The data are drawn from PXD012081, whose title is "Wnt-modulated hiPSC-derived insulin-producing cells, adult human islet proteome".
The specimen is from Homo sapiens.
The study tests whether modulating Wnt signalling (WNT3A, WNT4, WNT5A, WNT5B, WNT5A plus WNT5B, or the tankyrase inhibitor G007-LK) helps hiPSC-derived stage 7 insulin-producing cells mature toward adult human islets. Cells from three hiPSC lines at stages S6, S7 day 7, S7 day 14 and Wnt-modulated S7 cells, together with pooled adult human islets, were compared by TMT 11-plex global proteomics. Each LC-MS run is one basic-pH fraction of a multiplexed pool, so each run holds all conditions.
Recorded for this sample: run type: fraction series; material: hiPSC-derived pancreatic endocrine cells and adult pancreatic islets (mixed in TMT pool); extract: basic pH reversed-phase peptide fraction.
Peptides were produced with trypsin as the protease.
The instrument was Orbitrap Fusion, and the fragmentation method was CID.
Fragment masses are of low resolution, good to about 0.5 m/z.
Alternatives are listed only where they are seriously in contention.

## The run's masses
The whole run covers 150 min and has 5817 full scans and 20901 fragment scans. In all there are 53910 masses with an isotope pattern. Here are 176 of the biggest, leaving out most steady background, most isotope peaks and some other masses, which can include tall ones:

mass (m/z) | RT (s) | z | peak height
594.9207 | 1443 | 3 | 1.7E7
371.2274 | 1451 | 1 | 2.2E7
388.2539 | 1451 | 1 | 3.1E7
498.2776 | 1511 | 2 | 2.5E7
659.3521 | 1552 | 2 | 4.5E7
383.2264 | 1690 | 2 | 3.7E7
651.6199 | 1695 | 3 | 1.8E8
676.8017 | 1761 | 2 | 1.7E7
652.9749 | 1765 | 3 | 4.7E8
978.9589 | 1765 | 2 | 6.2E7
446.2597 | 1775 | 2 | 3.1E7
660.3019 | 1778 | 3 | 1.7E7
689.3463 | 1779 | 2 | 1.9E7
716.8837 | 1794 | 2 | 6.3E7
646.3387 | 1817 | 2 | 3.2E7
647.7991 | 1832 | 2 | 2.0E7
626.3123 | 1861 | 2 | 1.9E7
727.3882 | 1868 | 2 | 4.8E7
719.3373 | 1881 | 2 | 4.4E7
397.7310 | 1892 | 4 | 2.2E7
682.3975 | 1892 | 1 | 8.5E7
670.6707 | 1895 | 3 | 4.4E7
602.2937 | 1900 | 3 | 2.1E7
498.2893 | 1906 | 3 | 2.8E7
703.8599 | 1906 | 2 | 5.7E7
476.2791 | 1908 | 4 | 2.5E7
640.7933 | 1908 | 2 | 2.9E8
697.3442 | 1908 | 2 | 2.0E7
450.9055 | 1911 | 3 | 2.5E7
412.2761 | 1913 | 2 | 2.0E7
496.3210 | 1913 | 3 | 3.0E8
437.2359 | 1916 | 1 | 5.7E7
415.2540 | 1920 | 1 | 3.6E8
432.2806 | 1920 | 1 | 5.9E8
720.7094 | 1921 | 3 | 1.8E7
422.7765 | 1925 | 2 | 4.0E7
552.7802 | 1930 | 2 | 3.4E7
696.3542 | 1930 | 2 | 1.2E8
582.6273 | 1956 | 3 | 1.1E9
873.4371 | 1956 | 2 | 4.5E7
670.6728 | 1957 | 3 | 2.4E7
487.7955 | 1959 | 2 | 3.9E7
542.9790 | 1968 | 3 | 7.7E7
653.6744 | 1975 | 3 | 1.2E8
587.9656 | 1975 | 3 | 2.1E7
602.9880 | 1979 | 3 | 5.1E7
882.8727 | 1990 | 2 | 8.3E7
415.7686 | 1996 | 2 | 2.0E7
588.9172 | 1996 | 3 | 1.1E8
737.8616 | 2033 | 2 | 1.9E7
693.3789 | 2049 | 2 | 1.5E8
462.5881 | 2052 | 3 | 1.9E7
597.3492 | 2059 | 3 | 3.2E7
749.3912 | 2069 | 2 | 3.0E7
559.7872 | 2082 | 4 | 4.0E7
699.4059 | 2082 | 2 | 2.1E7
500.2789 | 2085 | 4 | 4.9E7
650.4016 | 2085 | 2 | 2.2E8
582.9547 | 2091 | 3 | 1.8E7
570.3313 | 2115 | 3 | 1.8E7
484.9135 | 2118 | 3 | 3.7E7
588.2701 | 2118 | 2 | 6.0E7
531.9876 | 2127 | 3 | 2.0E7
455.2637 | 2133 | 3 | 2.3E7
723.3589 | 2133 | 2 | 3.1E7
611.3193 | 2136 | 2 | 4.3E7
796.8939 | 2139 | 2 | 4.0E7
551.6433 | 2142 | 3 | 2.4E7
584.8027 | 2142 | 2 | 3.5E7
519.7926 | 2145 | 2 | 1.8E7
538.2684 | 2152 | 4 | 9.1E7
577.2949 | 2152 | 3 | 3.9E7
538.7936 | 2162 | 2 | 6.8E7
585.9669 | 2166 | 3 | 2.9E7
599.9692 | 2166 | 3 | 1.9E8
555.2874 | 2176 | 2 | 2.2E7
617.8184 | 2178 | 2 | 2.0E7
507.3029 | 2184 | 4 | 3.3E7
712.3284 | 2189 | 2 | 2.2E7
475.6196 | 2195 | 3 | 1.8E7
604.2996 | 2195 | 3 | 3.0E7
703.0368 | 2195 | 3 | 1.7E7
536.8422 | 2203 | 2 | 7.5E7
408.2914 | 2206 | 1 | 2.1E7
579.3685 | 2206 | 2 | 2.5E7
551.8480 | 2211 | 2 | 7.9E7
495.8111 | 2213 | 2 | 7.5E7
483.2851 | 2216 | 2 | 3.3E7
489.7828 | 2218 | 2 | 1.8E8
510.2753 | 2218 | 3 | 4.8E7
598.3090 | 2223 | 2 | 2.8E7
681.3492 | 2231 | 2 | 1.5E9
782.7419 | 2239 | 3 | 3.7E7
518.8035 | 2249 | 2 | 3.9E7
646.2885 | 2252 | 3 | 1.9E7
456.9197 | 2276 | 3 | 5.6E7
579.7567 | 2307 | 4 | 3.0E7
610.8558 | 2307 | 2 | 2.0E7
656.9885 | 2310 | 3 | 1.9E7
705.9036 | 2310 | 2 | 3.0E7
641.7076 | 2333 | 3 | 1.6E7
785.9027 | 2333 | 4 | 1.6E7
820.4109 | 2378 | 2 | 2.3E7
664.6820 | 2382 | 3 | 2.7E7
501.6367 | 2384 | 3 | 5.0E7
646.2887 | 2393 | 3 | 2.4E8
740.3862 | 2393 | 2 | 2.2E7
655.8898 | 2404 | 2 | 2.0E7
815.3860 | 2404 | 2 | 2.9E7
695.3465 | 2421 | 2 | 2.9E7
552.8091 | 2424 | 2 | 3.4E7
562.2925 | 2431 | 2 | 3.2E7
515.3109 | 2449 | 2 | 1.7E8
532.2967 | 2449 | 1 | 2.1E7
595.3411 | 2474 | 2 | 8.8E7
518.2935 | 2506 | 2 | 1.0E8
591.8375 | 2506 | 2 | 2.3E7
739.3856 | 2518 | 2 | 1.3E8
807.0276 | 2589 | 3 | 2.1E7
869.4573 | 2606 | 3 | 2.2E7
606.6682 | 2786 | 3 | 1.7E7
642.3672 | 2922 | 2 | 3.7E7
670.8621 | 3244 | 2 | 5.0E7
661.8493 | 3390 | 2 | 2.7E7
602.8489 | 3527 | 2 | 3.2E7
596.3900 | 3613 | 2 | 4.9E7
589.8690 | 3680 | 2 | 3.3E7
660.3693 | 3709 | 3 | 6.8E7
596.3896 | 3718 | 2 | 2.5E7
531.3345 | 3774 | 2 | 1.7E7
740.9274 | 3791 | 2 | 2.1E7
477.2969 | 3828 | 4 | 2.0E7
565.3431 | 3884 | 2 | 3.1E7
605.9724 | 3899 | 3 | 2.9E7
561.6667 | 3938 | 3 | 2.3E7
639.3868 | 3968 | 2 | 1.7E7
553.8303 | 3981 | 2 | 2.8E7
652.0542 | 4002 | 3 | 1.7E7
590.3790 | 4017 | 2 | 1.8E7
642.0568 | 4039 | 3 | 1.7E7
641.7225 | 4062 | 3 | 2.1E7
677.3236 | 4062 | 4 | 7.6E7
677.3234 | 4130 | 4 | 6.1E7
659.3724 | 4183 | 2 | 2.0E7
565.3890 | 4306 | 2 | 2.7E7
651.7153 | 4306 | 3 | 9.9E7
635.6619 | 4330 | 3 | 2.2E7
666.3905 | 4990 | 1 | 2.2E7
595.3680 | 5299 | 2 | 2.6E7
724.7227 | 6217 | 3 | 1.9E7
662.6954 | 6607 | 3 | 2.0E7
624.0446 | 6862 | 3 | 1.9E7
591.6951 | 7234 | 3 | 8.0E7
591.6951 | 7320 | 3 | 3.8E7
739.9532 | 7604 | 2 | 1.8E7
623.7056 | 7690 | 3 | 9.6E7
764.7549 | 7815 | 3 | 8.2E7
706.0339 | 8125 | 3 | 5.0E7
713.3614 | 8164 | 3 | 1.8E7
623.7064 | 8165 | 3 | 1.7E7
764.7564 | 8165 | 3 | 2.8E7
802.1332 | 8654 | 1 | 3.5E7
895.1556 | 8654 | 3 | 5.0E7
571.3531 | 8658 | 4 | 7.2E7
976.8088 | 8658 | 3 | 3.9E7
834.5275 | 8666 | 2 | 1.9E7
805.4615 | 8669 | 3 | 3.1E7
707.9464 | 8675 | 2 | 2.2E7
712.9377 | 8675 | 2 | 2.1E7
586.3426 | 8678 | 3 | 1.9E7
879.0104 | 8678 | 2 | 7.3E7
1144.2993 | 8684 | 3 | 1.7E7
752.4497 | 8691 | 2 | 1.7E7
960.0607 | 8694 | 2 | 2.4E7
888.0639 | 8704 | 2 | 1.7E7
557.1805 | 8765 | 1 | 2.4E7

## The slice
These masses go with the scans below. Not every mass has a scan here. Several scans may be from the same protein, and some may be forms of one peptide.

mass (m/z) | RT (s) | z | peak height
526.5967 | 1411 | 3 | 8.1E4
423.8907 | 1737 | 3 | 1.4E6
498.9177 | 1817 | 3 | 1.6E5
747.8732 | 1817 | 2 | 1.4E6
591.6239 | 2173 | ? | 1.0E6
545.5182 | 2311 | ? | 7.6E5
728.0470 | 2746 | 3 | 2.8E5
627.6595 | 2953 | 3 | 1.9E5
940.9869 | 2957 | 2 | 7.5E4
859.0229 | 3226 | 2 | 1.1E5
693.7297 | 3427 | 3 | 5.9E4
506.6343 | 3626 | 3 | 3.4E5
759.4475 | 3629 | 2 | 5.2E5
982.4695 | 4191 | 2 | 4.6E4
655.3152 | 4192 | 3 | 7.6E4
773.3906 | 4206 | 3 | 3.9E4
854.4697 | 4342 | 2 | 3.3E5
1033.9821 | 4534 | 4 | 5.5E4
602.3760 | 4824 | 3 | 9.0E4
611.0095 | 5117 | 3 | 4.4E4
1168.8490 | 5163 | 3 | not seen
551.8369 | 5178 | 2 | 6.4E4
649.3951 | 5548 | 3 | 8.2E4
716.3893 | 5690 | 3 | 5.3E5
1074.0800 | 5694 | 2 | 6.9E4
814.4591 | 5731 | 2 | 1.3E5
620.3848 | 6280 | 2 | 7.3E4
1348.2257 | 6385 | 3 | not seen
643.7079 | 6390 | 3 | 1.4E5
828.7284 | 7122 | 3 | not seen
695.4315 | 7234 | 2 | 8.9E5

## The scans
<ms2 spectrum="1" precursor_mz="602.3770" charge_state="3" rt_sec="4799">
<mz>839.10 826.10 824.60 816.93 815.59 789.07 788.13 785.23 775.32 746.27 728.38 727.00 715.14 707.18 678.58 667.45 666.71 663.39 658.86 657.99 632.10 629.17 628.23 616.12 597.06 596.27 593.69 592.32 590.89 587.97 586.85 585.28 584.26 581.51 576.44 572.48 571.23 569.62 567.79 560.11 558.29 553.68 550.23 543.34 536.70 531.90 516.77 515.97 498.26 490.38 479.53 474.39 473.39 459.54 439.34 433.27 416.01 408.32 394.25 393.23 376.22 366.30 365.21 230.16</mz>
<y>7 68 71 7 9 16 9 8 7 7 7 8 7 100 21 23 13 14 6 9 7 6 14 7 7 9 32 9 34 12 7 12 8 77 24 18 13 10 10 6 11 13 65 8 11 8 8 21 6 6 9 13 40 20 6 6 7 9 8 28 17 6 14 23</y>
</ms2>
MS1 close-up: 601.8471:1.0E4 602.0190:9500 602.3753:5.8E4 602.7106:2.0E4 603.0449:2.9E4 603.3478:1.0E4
Peptide matches:
* (+229.16)-YPDGIISK(+229.16)PK(+229.16) | 0.99
Fragment ions: 707.18 [y9++]; 473.39 [y2+]; 393.23 [b1+]; 515.97 [y5++]; 459.54 [y4++]; 572.48 [y6++]; 376.22 [y1+]; 365.21 [a1+]; 474.39 [y2+ isotope]; 394.25 [b1+ isotope]; 416.01 [y3++]; 775.32 [b5+]; 490.38 [b2+]

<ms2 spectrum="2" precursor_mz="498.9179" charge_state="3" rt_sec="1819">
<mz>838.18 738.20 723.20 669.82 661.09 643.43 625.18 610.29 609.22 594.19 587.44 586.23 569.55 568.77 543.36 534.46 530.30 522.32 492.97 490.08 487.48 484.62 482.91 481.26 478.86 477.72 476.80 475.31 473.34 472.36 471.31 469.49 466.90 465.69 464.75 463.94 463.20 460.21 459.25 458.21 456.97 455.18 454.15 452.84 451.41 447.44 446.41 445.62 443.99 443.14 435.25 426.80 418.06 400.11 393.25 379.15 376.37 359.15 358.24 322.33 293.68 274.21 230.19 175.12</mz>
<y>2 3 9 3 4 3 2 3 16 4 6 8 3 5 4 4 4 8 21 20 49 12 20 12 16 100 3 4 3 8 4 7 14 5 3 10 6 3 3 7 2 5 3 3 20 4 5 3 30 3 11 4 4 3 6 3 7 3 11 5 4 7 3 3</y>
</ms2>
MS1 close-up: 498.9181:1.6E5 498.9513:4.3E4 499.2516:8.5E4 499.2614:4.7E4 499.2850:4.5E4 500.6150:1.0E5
Peptide matches:
* (+229.16)-EVQGNESEAFR | 0.99
Fragment ions: 487.48 [b7++]; 443.99 [b6++]; 492.97 [precursor-H2O+++]; 609.22 [y5+]; 586.23 [b3+]; 522.32 [y4+]; 458.21 [b2+]; 393.25 [y3+]; 568.77 [y10++]; 455.18 [y8++]; 426.80 [y7++]; 738.20 [y6+]; 610.29 [y5+ isotope]; 175.12 [y1+]; 643.43 [b4+]

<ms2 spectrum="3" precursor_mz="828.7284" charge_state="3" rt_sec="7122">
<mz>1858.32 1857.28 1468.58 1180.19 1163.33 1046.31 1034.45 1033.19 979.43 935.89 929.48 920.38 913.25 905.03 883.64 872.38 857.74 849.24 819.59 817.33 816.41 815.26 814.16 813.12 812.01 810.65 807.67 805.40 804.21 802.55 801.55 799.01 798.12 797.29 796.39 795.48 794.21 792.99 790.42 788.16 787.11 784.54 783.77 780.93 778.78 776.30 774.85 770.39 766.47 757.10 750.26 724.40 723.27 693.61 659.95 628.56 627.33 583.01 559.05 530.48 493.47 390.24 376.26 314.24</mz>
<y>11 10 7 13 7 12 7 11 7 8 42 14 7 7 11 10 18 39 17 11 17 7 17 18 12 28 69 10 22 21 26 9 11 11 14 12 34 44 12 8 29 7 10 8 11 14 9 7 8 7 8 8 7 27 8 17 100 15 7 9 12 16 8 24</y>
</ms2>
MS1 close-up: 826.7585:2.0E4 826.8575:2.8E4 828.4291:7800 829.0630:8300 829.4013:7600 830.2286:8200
Peptide matches:
* (+229.16)-C(+57.02)PPGYTGAFC(+57.02)EDLC(+57.02)PPGK(+229.16) | 0.99
Fragment ions: 627.33 [y4+]; 792.99 [b12++]; 929.48 [b14++]; 849.24 [b13++]; 787.11 [y5+]; 314.24 [y4++]; 804.21 [b5+]; 390.24 [b1+]; 920.38 [b14-H2O++]; 776.30 [a5+]; 1180.19 [b9+]; 790.42 [y12++]; 1033.19 [b8+]; 783.77 [b12-H2O++]; 805.40 [b5+ isotope]; 376.26 [y1+]; 788.16 [y5+ isotope]; 913.25 [y14-H2O++]; 770.39 [y5-NH3+]

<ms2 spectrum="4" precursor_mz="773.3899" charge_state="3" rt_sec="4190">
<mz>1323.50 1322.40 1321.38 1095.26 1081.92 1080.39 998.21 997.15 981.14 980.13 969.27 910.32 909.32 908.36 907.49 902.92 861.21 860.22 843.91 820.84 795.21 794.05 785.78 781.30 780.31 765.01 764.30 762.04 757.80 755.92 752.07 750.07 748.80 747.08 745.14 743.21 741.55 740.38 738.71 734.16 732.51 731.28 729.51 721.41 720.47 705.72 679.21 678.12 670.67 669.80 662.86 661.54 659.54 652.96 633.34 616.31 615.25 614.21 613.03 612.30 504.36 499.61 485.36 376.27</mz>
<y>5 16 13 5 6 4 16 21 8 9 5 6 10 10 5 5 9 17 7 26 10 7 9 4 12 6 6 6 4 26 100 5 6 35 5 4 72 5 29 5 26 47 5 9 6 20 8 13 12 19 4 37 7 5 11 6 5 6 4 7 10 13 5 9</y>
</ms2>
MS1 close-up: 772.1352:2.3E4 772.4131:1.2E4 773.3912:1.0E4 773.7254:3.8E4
Peptide matches:
* (+229.16)-SSLVDEHPEDAEFEQK(+229.16) | 0.99
Fragment ions: 731.28 [b5+]; 661.54 [y9++]; 997.15 [b7+]; 705.72 [b11++]; 669.80 [b10++]; 860.22 [b6+]; 998.21 [b7+ isotope]; 499.61 [b7++]; 1321.38 [y9+]; 780.31 [y4+]; 633.34 [y3+]; 908.36 [b14++]; 504.36 [y2+]; 861.21 [b6+ isotope]; 785.78 [y11-NH3++ or y11-H2O++]; 376.27 [y1+]; 612.30 [b9++]; 781.30 [y4+ isotope]

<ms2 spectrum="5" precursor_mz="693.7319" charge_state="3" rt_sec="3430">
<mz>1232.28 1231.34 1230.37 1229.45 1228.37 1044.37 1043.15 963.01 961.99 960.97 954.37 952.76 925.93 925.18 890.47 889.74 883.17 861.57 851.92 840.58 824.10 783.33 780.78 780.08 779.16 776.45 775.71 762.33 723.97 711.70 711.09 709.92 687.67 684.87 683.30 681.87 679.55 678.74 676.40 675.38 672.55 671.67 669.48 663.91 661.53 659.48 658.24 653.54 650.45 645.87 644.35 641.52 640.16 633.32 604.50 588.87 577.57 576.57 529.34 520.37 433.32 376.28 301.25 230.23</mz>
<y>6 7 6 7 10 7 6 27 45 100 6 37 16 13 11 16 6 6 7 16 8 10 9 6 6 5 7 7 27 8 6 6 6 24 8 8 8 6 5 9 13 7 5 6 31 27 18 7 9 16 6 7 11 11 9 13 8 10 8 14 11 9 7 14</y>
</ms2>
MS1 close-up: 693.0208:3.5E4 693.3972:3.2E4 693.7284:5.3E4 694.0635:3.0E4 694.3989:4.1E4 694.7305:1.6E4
Peptide matches:
* (+229.16)-AVEEMNGK(+229.16)EISGK(+229.16) | 0.99
Fragment ions: 659.48 [b8++]; 723.97 [b9++]; 658.24 [b4+]; 840.58 [y11++]; 645.87 [y8++]; 520.37 [y3+]; 588.87 [y7++]; 433.32 [y2+]; 633.32 [y4+]; 890.47 [y12++]; 780.78 [b10++]; 376.28 [y1+]; 650.45 [b8-H2O++]; 711.70 [y9++]; 824.10 [b11++]; 529.34 [b3+]; 762.33 [y5+]; 301.25 [b1+]

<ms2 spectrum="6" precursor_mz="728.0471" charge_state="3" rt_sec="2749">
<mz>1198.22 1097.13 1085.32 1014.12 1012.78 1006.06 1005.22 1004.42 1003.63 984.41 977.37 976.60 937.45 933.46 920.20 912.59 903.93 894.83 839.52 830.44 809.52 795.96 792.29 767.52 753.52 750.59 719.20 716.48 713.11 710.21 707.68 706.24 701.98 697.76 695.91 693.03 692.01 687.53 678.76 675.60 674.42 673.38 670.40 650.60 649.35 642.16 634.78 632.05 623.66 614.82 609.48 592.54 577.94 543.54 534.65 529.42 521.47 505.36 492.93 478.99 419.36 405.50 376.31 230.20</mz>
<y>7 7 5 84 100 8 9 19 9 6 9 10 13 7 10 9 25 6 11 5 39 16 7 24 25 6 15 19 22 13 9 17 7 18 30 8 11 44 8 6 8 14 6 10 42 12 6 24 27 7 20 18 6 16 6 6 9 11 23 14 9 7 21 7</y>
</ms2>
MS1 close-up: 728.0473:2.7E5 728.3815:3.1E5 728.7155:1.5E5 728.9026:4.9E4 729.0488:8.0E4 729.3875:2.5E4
Peptide matches:
* (+229.16)-SK(+229.16)YFTC(+57.02)QC(+57.02)GSEK(+229.16) | 0.99
Fragment ions: 687.53 [b7++]; 649.35 [y4+]; 809.52 [y5+]; 623.66 [b6++]; 903.93 [b11++]; 767.52 [b8++]; 492.93 [b4++]; 376.31 [y1+]; 592.54 [y3+]; 543.54 [b5++]; 795.96 [b9++]; 673.38 [y9++]; 937.45 [y6+]; 839.52 [b10++]; 505.36 [y2+]; 419.36 [b3++]; 405.50 [y5++]; 933.46 [y11++]; 830.44 [b10-H2O++]

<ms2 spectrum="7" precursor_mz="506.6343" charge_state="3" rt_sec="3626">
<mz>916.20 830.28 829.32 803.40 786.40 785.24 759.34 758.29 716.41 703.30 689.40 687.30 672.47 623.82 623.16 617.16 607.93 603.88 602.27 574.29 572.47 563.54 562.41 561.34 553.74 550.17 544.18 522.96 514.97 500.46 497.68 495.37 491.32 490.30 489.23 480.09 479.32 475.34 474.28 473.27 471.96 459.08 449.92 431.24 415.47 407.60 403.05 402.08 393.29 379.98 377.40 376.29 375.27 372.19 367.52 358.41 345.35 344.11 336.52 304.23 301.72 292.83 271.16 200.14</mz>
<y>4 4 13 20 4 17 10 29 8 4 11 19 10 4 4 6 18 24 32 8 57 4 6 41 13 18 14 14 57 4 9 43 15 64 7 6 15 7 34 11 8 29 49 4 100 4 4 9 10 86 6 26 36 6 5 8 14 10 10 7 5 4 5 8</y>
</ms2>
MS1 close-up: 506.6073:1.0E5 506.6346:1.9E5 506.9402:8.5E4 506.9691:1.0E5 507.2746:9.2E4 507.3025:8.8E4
Peptide matches:
* (+229.16)-C(+57.02)ALLAAQANK(+229.16) | 0.99
Fragment ions: 415.47 [b6++]; 379.98 [b5++]; 490.30 [y2+]; 514.97 [b8++]; 561.34 [y3+]; 758.29 [b5+]; 376.29 [y1+]; 687.30 [b4+]; 479.32 [b7++]; 491.32 [y2+ isotope]; 345.35 [y4++]; 829.32 [b6+]; 689.40 [y4+]; 473.27 [y2-NH3+ or y7++]; 759.34 [b5+ isotope]; 574.29 [b3+]; 562.41 [y3+ isotope]; 377.40 [y1+ isotope]; 830.28 [b6+ isotope]

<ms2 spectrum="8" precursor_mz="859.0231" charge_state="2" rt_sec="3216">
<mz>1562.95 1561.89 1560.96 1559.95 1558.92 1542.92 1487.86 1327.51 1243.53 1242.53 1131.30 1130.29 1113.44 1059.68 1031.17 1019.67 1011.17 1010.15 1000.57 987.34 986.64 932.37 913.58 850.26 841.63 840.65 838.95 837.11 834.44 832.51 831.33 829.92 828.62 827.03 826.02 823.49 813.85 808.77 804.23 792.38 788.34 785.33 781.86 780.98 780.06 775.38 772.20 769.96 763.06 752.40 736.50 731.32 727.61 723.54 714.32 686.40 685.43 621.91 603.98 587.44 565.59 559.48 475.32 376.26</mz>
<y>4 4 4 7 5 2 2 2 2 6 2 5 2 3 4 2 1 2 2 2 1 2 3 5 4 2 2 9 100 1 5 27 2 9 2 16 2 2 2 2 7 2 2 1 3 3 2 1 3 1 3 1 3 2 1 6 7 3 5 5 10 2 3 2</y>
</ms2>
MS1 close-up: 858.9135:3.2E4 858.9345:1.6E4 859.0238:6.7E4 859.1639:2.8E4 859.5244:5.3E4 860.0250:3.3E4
Peptide matches:
* (+229.16)-K(+229.16)VVQSLEQTAR | 0.99
Fragment ions: 565.59 [y10++]; 1242.53 [b7+]; 1130.29 [y10+]; 587.44 [b1+]; 603.98 [y5+]; 1031.17 [y9+]; 913.58 [b4+]; 785.33 [b3+]; 1542.92 [b10+]; 932.37 [y8+]; 1131.30 [y10+ isotope]; 1243.53 [b7+ isotope]

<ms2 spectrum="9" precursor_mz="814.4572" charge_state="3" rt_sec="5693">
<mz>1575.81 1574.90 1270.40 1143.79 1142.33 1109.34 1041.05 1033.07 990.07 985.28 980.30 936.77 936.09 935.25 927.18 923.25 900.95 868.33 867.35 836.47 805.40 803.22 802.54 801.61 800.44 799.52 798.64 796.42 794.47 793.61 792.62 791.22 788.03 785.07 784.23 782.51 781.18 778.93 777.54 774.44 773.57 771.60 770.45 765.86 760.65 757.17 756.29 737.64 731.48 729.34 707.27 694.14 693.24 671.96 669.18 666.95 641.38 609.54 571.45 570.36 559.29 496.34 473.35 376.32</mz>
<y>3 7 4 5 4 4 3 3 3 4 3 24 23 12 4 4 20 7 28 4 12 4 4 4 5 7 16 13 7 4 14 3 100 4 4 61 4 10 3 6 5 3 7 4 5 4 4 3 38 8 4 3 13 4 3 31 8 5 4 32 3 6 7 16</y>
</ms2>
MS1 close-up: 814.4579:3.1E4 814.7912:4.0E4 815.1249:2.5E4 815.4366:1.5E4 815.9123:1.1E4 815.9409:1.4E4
Peptide matches:
* (+229.16)-FK(+229.16)QEPEDELPEAPPK(+229.16) | 0.99
Fragment ions: 788.03 [b9++]; 731.48 [b8++]; 570.36 [y3+]; 666.95 [b7++]; 867.35 [y6+]; 936.77 [b12++]; 900.95 [b11++]; 376.32 [y1+]; 778.93 [b9-H2O++]; 641.38 [y4+]; 868.33 [y6+ isotope]; 473.35 [y2+]; 1574.90 [b9+]; 770.45 [y5+]; 496.34 [b4++]; 609.54 [b6++]; 571.45 [y3+ isotope]; 836.47 [b10++]; 771.60 [y5+ isotope]; 1033.07 [y14++]; 1575.81 [b9+ isotope]

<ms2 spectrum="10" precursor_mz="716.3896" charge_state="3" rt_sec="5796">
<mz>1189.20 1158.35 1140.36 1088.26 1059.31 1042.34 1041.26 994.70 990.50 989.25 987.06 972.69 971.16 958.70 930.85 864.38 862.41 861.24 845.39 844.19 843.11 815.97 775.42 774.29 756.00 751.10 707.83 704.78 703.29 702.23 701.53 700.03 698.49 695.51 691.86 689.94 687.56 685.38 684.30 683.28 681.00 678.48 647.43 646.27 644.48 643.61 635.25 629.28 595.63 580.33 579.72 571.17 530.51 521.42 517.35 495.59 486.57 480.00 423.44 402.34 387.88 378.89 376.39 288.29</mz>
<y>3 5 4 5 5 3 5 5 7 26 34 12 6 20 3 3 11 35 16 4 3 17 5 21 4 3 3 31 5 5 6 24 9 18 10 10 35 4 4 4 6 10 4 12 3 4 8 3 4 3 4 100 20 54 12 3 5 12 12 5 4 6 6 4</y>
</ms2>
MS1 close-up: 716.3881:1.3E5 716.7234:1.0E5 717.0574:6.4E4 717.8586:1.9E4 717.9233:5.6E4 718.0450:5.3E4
Peptide matches:
* (+229.16)-TLTGTAALTVQSQEDNLR | 0.99
Fragment ions: 571.17 [b10-H2O++]; 521.42 [b9-H2O++]; 861.24 [y7+]; 687.56 [b12++ or y12++]; 987.06 [b17++]; 989.25 [y8+]; 774.29 [y6+ or b6+]; 530.51 [b9++]; 958.70 [b8+]; 815.97 [b14++]; 845.39 [b7+]; 423.44 [b7++]; 517.35 [y4+ or a3+]; 480.00 [b8++]; 646.27 [y5+]; 862.41 [y7+ isotope]; 678.48 [b12-H2O++ or y12-H2O++]; 635.25 [b11-H2O++ or b11-NH3++]; 402.34 [y3+]; 288.29 [y2+]; 685.38 [b5-H2O+]; 647.43 [y5+ isotope]; 579.72 [b10++]; 629.28 [y5-NH3+]

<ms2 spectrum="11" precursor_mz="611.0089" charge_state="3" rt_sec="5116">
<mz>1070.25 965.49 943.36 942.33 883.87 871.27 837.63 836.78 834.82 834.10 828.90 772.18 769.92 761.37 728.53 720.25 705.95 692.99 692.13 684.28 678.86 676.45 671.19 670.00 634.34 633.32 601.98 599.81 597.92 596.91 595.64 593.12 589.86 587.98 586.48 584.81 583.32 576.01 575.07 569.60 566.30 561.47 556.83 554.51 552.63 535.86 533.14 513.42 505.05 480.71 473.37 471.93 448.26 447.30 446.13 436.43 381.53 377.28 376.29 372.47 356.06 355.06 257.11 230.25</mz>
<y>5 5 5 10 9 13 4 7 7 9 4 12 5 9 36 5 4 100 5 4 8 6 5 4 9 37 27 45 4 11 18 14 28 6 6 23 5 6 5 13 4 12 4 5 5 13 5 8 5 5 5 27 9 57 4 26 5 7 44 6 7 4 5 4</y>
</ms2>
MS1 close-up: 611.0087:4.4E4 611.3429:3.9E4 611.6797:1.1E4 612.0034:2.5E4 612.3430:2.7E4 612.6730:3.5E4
Peptide matches:
* (+229.16)-QVDAEVAQQWAK(+229.16) | 0.99
Fragment ions: 692.99 [b10++]; 447.30 [y2+]; 599.81 [b9++]; 376.29 [y1+]; 633.32 [y3+]; 728.53 [b11++]; 471.93 [b7++]; 436.43 [b6++]; 871.27 [b6+]; 535.86 [b8++]; 772.18 [b5+]; 942.33 [b7+]; 761.37 [y4+]; 448.26 [y2+ isotope]; 634.34 [y3+ isotope]; 678.86 [y10-H2O++]; 377.28 [y1+ isotope]; 480.71 [y6++]; 943.36 [b7+ isotope]

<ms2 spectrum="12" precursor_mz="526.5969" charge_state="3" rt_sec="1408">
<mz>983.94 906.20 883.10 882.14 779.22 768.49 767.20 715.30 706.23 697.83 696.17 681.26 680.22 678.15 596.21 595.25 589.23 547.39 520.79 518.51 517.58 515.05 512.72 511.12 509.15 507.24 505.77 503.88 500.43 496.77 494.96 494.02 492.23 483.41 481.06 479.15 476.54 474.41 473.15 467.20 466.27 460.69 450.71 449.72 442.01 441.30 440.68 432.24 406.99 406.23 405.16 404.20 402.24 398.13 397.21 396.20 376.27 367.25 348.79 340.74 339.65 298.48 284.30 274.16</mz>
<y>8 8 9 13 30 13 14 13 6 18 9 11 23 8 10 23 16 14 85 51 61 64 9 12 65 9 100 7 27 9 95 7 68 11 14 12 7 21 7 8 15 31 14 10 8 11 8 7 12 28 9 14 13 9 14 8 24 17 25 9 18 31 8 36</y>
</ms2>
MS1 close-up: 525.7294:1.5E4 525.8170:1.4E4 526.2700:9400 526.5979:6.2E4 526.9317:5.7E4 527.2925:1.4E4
Peptide matches:
* (+229.16)-HVETN(+0.98)SYDVQR | 0.98
Fragment ions: 520.79 [precursor-H2O+++]; 492.23 [y8++]; 298.48 [b3++]; 406.23 [b5++]; 348.79 [b4++]; 595.25 [b3+]; 680.22 [y5+]; 367.25 [b1+]; 466.27 [b2+]; 767.20 [y6+]; 402.24 [y3+]; 681.26 [y5+ isotope]; 596.21 [b3+ isotope]; 449.72 [b6++]; 696.17 [b4+]; 442.01 [y7++]

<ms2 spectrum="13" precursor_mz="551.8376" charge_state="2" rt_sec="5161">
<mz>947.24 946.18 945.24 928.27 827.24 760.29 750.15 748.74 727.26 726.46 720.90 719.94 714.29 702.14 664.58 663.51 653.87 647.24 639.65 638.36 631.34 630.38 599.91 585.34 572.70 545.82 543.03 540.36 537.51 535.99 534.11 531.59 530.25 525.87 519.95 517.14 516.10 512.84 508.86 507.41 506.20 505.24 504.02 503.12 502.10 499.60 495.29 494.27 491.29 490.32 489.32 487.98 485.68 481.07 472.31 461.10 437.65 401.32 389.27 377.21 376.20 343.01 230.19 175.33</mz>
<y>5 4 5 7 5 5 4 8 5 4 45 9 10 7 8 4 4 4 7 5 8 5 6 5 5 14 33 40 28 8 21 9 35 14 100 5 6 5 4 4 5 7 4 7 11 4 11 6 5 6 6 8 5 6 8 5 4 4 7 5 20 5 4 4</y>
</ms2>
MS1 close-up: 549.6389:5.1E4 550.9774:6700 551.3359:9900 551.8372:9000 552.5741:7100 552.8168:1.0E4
Peptide matches:
* (+229.16)-LELELTR | 0.90
Fragment ions: 543.03 [precursor-H2O++]; 714.29 [b4+]; 472.31 [b2+]; 631.34 [y5+]; 389.27 [y3+]; 585.34 [b3+]; 760.29 [y6+]

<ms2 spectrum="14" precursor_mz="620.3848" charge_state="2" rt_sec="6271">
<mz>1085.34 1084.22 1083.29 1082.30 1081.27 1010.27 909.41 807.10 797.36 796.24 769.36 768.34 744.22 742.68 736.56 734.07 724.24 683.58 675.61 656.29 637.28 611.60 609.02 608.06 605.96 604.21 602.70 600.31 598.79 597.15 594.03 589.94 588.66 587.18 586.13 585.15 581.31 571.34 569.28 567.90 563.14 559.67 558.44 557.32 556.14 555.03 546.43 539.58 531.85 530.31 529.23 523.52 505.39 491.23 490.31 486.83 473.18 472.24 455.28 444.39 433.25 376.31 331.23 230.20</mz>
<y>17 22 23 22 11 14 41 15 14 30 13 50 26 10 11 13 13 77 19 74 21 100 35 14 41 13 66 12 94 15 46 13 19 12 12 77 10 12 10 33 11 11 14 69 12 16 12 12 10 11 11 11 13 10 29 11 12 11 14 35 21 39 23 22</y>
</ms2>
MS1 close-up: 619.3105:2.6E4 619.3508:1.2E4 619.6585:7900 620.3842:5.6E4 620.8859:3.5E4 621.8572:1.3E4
Peptide matches:
* (+229.16)-TILPNPLSR | 0.99
Fragment ions: 611.60 [precursor-H2O++]; 683.58 [y6+]; 557.32 [b3+]; 768.34 [b5+]; 909.41 [y8+]; 444.39 [b2+]; 796.24 [y7+]; 331.23 [b1+]; 558.44 [b3+ isotope]; 455.28 [y8++ or y4-NH3+]; 797.36 [y7+ isotope]; 769.36 [b5+ isotope]; 472.24 [y4+]; 529.23 [a3+]; 569.28 [y5-NH3+]

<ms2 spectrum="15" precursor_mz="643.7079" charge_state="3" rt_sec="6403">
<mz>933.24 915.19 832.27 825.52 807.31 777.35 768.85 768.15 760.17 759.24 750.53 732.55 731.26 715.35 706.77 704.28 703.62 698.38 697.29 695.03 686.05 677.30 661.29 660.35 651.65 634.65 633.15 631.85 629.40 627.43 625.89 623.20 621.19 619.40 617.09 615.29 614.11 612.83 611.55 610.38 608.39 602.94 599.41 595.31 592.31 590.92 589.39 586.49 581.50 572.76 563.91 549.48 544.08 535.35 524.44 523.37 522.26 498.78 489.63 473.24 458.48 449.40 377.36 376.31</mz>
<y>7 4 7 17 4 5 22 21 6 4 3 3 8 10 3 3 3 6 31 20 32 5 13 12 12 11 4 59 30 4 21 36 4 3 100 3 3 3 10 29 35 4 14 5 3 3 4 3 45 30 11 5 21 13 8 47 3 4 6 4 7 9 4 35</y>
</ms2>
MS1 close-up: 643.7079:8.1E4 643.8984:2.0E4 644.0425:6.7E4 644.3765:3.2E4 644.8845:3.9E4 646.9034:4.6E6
Peptide matches:
* (+229.16)-LSENMK(+229.16)ASSFK(+229.16) | 0.85
Fragment ions: 617.09 [b7++]; 523.37 [y2+]; 581.50 [b6++]; 376.31 [y1+]; 686.05 [y8++]; 697.29 [y4+]; 610.38 [y3+]; 695.03 [b9-H2O++]; 651.65 [b8-H2O++]; 660.35 [b8++]; 611.55 [y3+ isotope]; 524.44 [y2+ isotope]; 698.38 [y4+ isotope]; 377.36 [y1+ isotope]

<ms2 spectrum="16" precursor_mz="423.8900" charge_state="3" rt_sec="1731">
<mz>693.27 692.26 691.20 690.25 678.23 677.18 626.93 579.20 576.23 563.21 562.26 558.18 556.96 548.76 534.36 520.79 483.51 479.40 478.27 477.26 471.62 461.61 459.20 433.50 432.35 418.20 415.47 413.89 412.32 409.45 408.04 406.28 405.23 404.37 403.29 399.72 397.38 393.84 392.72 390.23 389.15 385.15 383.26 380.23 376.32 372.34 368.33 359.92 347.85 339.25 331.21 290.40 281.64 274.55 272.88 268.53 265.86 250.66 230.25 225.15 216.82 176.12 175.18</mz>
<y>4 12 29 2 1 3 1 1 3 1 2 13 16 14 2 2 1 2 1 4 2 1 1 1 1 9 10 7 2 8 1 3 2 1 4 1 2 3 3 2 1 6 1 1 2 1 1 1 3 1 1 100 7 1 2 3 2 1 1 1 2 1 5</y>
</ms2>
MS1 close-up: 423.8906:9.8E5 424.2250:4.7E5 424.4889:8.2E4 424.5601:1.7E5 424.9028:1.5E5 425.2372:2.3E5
Peptide matches:
* (+229.16)-C(+57.02)SVDFTRR | 0.99
Fragment ions: 290.40 [y4++]; 548.76 [b7++]; 418.20 [precursor-H2O+++]; 175.18 [y1+]; 477.26 [b2+]; 576.23 [b3+]; 347.85 [y5++]; 390.23 [b1+]; 478.27 [b2+ isotope]

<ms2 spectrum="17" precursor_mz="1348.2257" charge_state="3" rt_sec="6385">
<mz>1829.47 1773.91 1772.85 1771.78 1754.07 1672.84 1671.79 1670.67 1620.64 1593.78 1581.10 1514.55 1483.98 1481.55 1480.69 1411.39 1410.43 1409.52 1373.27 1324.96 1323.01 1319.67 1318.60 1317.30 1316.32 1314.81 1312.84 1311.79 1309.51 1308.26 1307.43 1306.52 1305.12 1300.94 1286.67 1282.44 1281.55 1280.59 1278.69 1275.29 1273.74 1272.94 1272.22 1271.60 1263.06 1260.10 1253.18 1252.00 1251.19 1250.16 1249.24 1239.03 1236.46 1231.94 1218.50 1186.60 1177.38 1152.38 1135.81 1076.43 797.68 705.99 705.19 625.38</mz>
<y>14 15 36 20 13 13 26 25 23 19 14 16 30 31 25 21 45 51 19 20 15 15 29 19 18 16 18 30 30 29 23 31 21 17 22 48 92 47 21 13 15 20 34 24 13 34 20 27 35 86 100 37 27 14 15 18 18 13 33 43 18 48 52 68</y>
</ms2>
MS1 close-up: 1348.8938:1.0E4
Peptide matches:
* (+229.16)-C(+57.02)IDGQC(+57.02)IC(+57.02)DDGFTGEDC(+57.02)SQLAC(+57.02)PSDC(+57.02)NDQGK(+229.16) via the M+2 peak | 0.85
* (+229.16)-C(+57.02)IDGQC(+57.02)IC(+57.02)DDGFTGEDC(+57.02)SQ(+0.98)LAC(+57.02)PSDC(+57.02)NDQGK(+229.16) via the M+1 peak | 0.05
The extra dalton could be deamidation or an isotope peak.
Fragment ions (top candidate): 1249.24 [y9+]; 1250.16 [y9+ isotope]; 625.38 [y9++]; 705.19 [y10++]; 1409.52 [y10+]; 1410.43 [y10+ isotope]; 1076.43 [b7+]; 1272.22 [b20-H2O++]; 1135.81 [y18++]; 1236.46 [b8+]; 1671.79 [b12+ isotope]; 1670.67 [b12+]; 1480.69 [y11+]; 1771.78 [b13+]; 1593.78 [y12+]; 1218.50 [b8-H2O+]; 1152.38 [y8+]

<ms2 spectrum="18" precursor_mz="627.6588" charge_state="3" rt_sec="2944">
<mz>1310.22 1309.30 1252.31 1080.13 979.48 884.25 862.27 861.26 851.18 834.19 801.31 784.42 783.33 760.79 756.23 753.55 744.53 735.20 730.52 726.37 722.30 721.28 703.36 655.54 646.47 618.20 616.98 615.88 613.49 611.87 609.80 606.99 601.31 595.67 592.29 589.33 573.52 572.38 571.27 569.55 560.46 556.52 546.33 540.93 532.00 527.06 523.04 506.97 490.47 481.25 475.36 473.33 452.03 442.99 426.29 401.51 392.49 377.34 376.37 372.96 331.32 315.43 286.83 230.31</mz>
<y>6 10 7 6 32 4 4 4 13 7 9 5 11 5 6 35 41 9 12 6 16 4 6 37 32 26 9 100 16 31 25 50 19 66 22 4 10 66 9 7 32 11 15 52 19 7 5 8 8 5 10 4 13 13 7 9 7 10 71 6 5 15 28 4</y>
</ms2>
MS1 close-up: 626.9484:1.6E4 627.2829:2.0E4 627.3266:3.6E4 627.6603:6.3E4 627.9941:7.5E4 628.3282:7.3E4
Peptide matches:
* (+229.16)-DYVDEQTGDGPVK(+229.16) | 0.99
Fragment ions: 376.37 [y1+]; 572.38 [y3+]; 540.93 [b7++]; 744.53 [y5+]; 655.54 [b10++]; 753.55 [b12++]; 560.46 [b8-H2O++]; 979.48 [b6+]; 646.47 [b10-H2O++]; 286.83 [y3++]; 532.00 [b7-H2O++]; 722.30 [b4+]; 315.43 [y4++]; 851.18 [b5+]; 442.99 [y7-H2O++]; 452.03 [y7++]; 475.36 [y2+]; 377.34 [y1+ isotope]; 573.52 [y3+ isotope]; 401.51 [y6++]; 571.27 [y9-H2O++]; 801.31 [y6+]; 569.55 [b8++]; 726.37 [y5-H2O+]; 372.96 [y5++]; 481.25 [b6-H2O++]; 589.33 [b3-H2O+]

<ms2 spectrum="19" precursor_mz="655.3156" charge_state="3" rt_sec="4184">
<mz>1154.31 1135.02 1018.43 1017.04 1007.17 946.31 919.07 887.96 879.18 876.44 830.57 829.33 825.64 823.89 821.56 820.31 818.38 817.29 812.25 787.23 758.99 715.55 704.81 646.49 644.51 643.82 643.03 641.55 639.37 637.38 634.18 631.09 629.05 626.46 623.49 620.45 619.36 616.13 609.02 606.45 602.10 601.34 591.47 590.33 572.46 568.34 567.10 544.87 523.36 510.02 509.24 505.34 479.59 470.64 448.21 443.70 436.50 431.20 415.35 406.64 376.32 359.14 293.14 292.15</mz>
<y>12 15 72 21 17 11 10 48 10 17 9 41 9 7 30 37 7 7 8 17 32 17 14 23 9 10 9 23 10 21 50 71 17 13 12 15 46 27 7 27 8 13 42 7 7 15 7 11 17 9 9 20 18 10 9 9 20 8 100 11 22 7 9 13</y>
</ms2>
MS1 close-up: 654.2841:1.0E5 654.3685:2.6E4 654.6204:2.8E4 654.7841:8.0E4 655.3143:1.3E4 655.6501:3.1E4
Peptide matches:
* (+42.01)-M(+15.99)EESVNQMQPLNEK(+229.16) | 0.99
Fragment ions: 415.35 [y5++]; 634.18 [b5+]; 887.96 [y13++]; 619.36 [y3+]; 829.33 [y5+]; 758.99 [y11++]; 616.13 [b5-H2O+]; 376.32 [y1+]; 505.34 [y2+]; 715.55 [y10++]; 876.44 [b7+]; 568.34 [b9++]; 620.45 [y3+ isotope]; 601.34 [y3-H2O+]; 544.87 [y7++]; 448.21 [b3+]; 823.89 [y12++]; 609.02 [y8++]; 359.14 [y1-NH3+]

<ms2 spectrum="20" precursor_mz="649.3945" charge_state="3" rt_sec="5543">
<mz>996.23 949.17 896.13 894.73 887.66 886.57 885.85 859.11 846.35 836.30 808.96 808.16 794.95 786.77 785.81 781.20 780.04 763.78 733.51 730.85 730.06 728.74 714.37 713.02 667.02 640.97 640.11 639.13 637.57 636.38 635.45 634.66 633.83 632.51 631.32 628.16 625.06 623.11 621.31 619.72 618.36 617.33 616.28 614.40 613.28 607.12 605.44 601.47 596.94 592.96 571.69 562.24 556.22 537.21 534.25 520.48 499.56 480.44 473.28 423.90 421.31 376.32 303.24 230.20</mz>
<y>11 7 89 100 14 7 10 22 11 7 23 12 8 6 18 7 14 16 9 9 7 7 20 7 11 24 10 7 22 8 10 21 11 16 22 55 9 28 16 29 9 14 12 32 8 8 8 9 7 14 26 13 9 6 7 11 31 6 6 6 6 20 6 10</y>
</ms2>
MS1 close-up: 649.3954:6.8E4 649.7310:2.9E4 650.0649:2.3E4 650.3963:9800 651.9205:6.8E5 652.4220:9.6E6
Peptide matches:
* (+229.16)-TGPEMQNILK(+229.16)K(+229.16) | 0.90
Fragment ions: 614.40 [b4+]; 808.96 [y10++]; 376.32 [y1+]; 785.81 [b10++]; 780.04 [y9++]; 520.48 [y9+++]; 667.02 [y7++]; 733.51 [y2+]; 601.47 [y6++]; 303.24 [a1+]; 480.44 [y4++]; 423.90 [y3++]

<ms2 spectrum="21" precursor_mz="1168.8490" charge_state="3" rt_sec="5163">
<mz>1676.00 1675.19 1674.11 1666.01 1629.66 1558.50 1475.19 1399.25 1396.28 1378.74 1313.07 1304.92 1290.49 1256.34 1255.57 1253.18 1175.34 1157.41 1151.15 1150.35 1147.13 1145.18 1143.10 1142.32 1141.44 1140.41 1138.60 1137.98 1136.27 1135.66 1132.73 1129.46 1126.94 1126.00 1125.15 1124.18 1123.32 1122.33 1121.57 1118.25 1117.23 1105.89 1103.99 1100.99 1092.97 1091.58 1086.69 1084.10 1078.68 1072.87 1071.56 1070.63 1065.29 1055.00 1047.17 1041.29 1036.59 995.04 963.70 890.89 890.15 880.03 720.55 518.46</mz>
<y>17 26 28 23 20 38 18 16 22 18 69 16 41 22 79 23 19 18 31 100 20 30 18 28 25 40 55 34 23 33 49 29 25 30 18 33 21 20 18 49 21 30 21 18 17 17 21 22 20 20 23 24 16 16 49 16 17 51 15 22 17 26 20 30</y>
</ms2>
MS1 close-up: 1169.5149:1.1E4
Peptide matches:
* (+229.16)-C(+57.02)SSNSDDEEC(+57.02)TC(+57.02)VYEFQEGAPVRPVSPR | 0.90
Fragment ions: 1255.57 [y21++]; 1313.07 [y22++]; 995.04 [b7+]; 1290.49 [b20-H2O++]; 1558.50 [y27++]; 1124.18 [b8+]; 880.03 [b6+]; 1666.01 [b27++]; 1253.18 [b9+]; 1396.28 [b10-NH3+]; 1475.19 [b23++]; 1125.15 [b8+ isotope]; 890.15 [y8-NH3+]

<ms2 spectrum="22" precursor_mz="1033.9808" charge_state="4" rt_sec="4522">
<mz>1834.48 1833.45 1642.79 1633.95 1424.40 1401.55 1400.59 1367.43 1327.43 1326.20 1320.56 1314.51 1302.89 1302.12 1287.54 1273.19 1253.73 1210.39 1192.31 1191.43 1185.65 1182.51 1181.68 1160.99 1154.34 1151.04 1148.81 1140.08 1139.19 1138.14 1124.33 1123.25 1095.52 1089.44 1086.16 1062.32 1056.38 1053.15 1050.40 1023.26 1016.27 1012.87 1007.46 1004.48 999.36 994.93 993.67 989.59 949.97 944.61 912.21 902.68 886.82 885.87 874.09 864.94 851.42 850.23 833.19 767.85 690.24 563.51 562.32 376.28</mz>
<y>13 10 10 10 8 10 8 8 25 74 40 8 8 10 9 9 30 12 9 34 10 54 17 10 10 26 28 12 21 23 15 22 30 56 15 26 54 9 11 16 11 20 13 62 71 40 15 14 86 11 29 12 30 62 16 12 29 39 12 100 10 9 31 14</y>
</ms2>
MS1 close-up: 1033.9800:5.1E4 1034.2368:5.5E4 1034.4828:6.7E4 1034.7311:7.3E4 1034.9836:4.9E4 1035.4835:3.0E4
Peptide matches:
* (+229.16)-SLC(+57.02)AC(+57.02)SDDC(+57.02)K(+229.16)DK(+229.16)GDC(+57.02)C(+57.02)INYSSVC(+57.02)QGEK(+229.16) | 0.99
Fragment ions: 949.97 [b18+++]; 999.36 [y19+++]; 885.87 [b11++]; 1182.51 [y16++]; 850.23 [y5+]; 1191.43 [b24+++]; 562.32 [y3+]; 1062.32 [b21+++]; 1138.14 [b8+]; 1123.25 [y8+]; 1139.19 [b8+ isotope]; 1023.26 [b7+]; 874.09 [b16+++]; 1124.33 [y8+ isotope]; 376.28 [y1+]; 1834.48 [y13+ isotope]; 1210.39 [b25+++]; 833.19 [y5-NH3+]; 1833.45 [y13+]; 690.24 [y4+]; 563.51 [y3+ isotope]; 1424.40 [b18++]; 1400.59 [y10+]; 1367.43 [b17++]

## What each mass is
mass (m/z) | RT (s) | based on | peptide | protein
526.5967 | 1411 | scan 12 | (+229.16)-HVETN(+0.98)SYDVQR | VIL1
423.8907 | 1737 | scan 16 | (+229.16)-C(+57.02)SVDFTRR | LTA4H
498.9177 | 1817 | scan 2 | (+229.16)-EVQGNESEAFR | VIL1
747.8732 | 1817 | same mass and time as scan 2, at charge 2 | (+229.16)-EVQGNESEAFR | VIL1
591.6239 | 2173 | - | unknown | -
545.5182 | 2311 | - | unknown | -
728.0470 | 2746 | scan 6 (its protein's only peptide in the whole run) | (+229.16)-SK(+229.16)YFTC(+57.02)QC(+57.02)GSEK(+229.16) | EHMT2 (rests on one peptide)
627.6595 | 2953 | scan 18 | (+229.16)-DYVDEQTGDGPVK(+229.16) | VPS50
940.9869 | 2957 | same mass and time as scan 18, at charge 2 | (+229.16)-DYVDEQTGDGPVK(+229.16) | VPS50
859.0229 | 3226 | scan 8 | (+229.16)-K(+229.16)VVQSLEQTAR | TSN
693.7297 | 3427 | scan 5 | (+229.16)-AVEEMNGK(+229.16)EISGK(+229.16) | PABPC4
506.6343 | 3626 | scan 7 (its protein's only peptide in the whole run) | (+229.16)-C(+57.02)ALLAAQANK(+229.16) | ANKFY1 (rests on one peptide)
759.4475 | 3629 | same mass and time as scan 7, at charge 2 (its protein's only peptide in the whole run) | (+229.16)-C(+57.02)ALLAAQANK(+229.16) | ANKFY1 (rests on one peptide)
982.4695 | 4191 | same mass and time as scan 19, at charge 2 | (+42.01)-M(+15.99)EESVNQMQPLNEK(+229.16) | RO60
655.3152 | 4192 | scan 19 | (+42.01)-M(+15.99)EESVNQMQPLNEK(+229.16) | RO60
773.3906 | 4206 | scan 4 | (+229.16)-SSLVDEHPEDAEFEQK(+229.16) | PCM1
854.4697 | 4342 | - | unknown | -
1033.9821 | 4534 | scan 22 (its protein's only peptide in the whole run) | (+229.16)-SLC(+57.02)AC(+57.02)SDDC(+57.02)K(+229.16)DK(+229.16)GDC(+57.02)C(+57.02)INYSSVC(+57.02)QGEK(+229.16) | ENPP1 (rests on one peptide)
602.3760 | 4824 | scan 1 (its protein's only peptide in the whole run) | (+229.16)-YPDGIISK(+229.16)PK(+229.16) | METTL3 (rests on one peptide)
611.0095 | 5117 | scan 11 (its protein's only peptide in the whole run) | (+229.16)-QVDAEVAQQWAK(+229.16) | NKIRAS1 (rests on one peptide)
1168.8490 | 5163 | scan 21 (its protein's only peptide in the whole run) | (+229.16)-C(+57.02)SSNSDDEEC(+57.02)TC(+57.02)VYEFQEGAPVRPVSPR | DCAF10 (rests on one peptide)
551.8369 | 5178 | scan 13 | (+229.16)-LELELTR | CCDC88C
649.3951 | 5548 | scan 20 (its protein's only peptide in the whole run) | (+229.16)-TGPEMQNILK(+229.16)K(+229.16) | MINPP1 (rests on one peptide)
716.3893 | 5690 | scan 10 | (+229.16)-TLTGTAALTVQSQEDNLR | LTA4H
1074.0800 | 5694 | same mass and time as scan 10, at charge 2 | (+229.16)-TLTGTAALTVQSQEDNLR | LTA4H
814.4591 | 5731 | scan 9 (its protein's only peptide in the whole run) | (+229.16)-FK(+229.16)QEPEDELPEAPPK(+229.16) | KDM2B (rests on one peptide)
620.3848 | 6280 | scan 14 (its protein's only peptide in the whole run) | (+229.16)-TILPNPLSR | PTPRR (rests on one peptide)
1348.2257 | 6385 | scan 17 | (+229.16)-C(+57.02)IDGQC(+57.02)IC(+57.02)DDGFTGEDC(+57.02)SQLAC(+57.02)PSDC(+57.02)NDQGK(+229.16) via the M+2 peak | TNC
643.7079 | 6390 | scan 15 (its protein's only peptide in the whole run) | (+229.16)-LSENMK(+229.16)ASSFK(+229.16) | GAR1 (rests on one peptide)
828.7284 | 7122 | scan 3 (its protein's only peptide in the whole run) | (+229.16)-C(+57.02)PPGYTGAFC(+57.02)EDLC(+57.02)PPGK(+229.16) | MEGF10 (rests on one peptide)
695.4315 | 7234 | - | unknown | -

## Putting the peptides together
- Scans 2 and 12: 2 peptides of Villin-1 (VIL1, P09327). These scans cover residues 98-108 and 128-138 of its 827 residues.
- Scans 10 and 16: 2 peptides of Leukotriene A-4 hydrolase (LTA4H, P09960). These scans cover residues 26-51 of its 611 residues.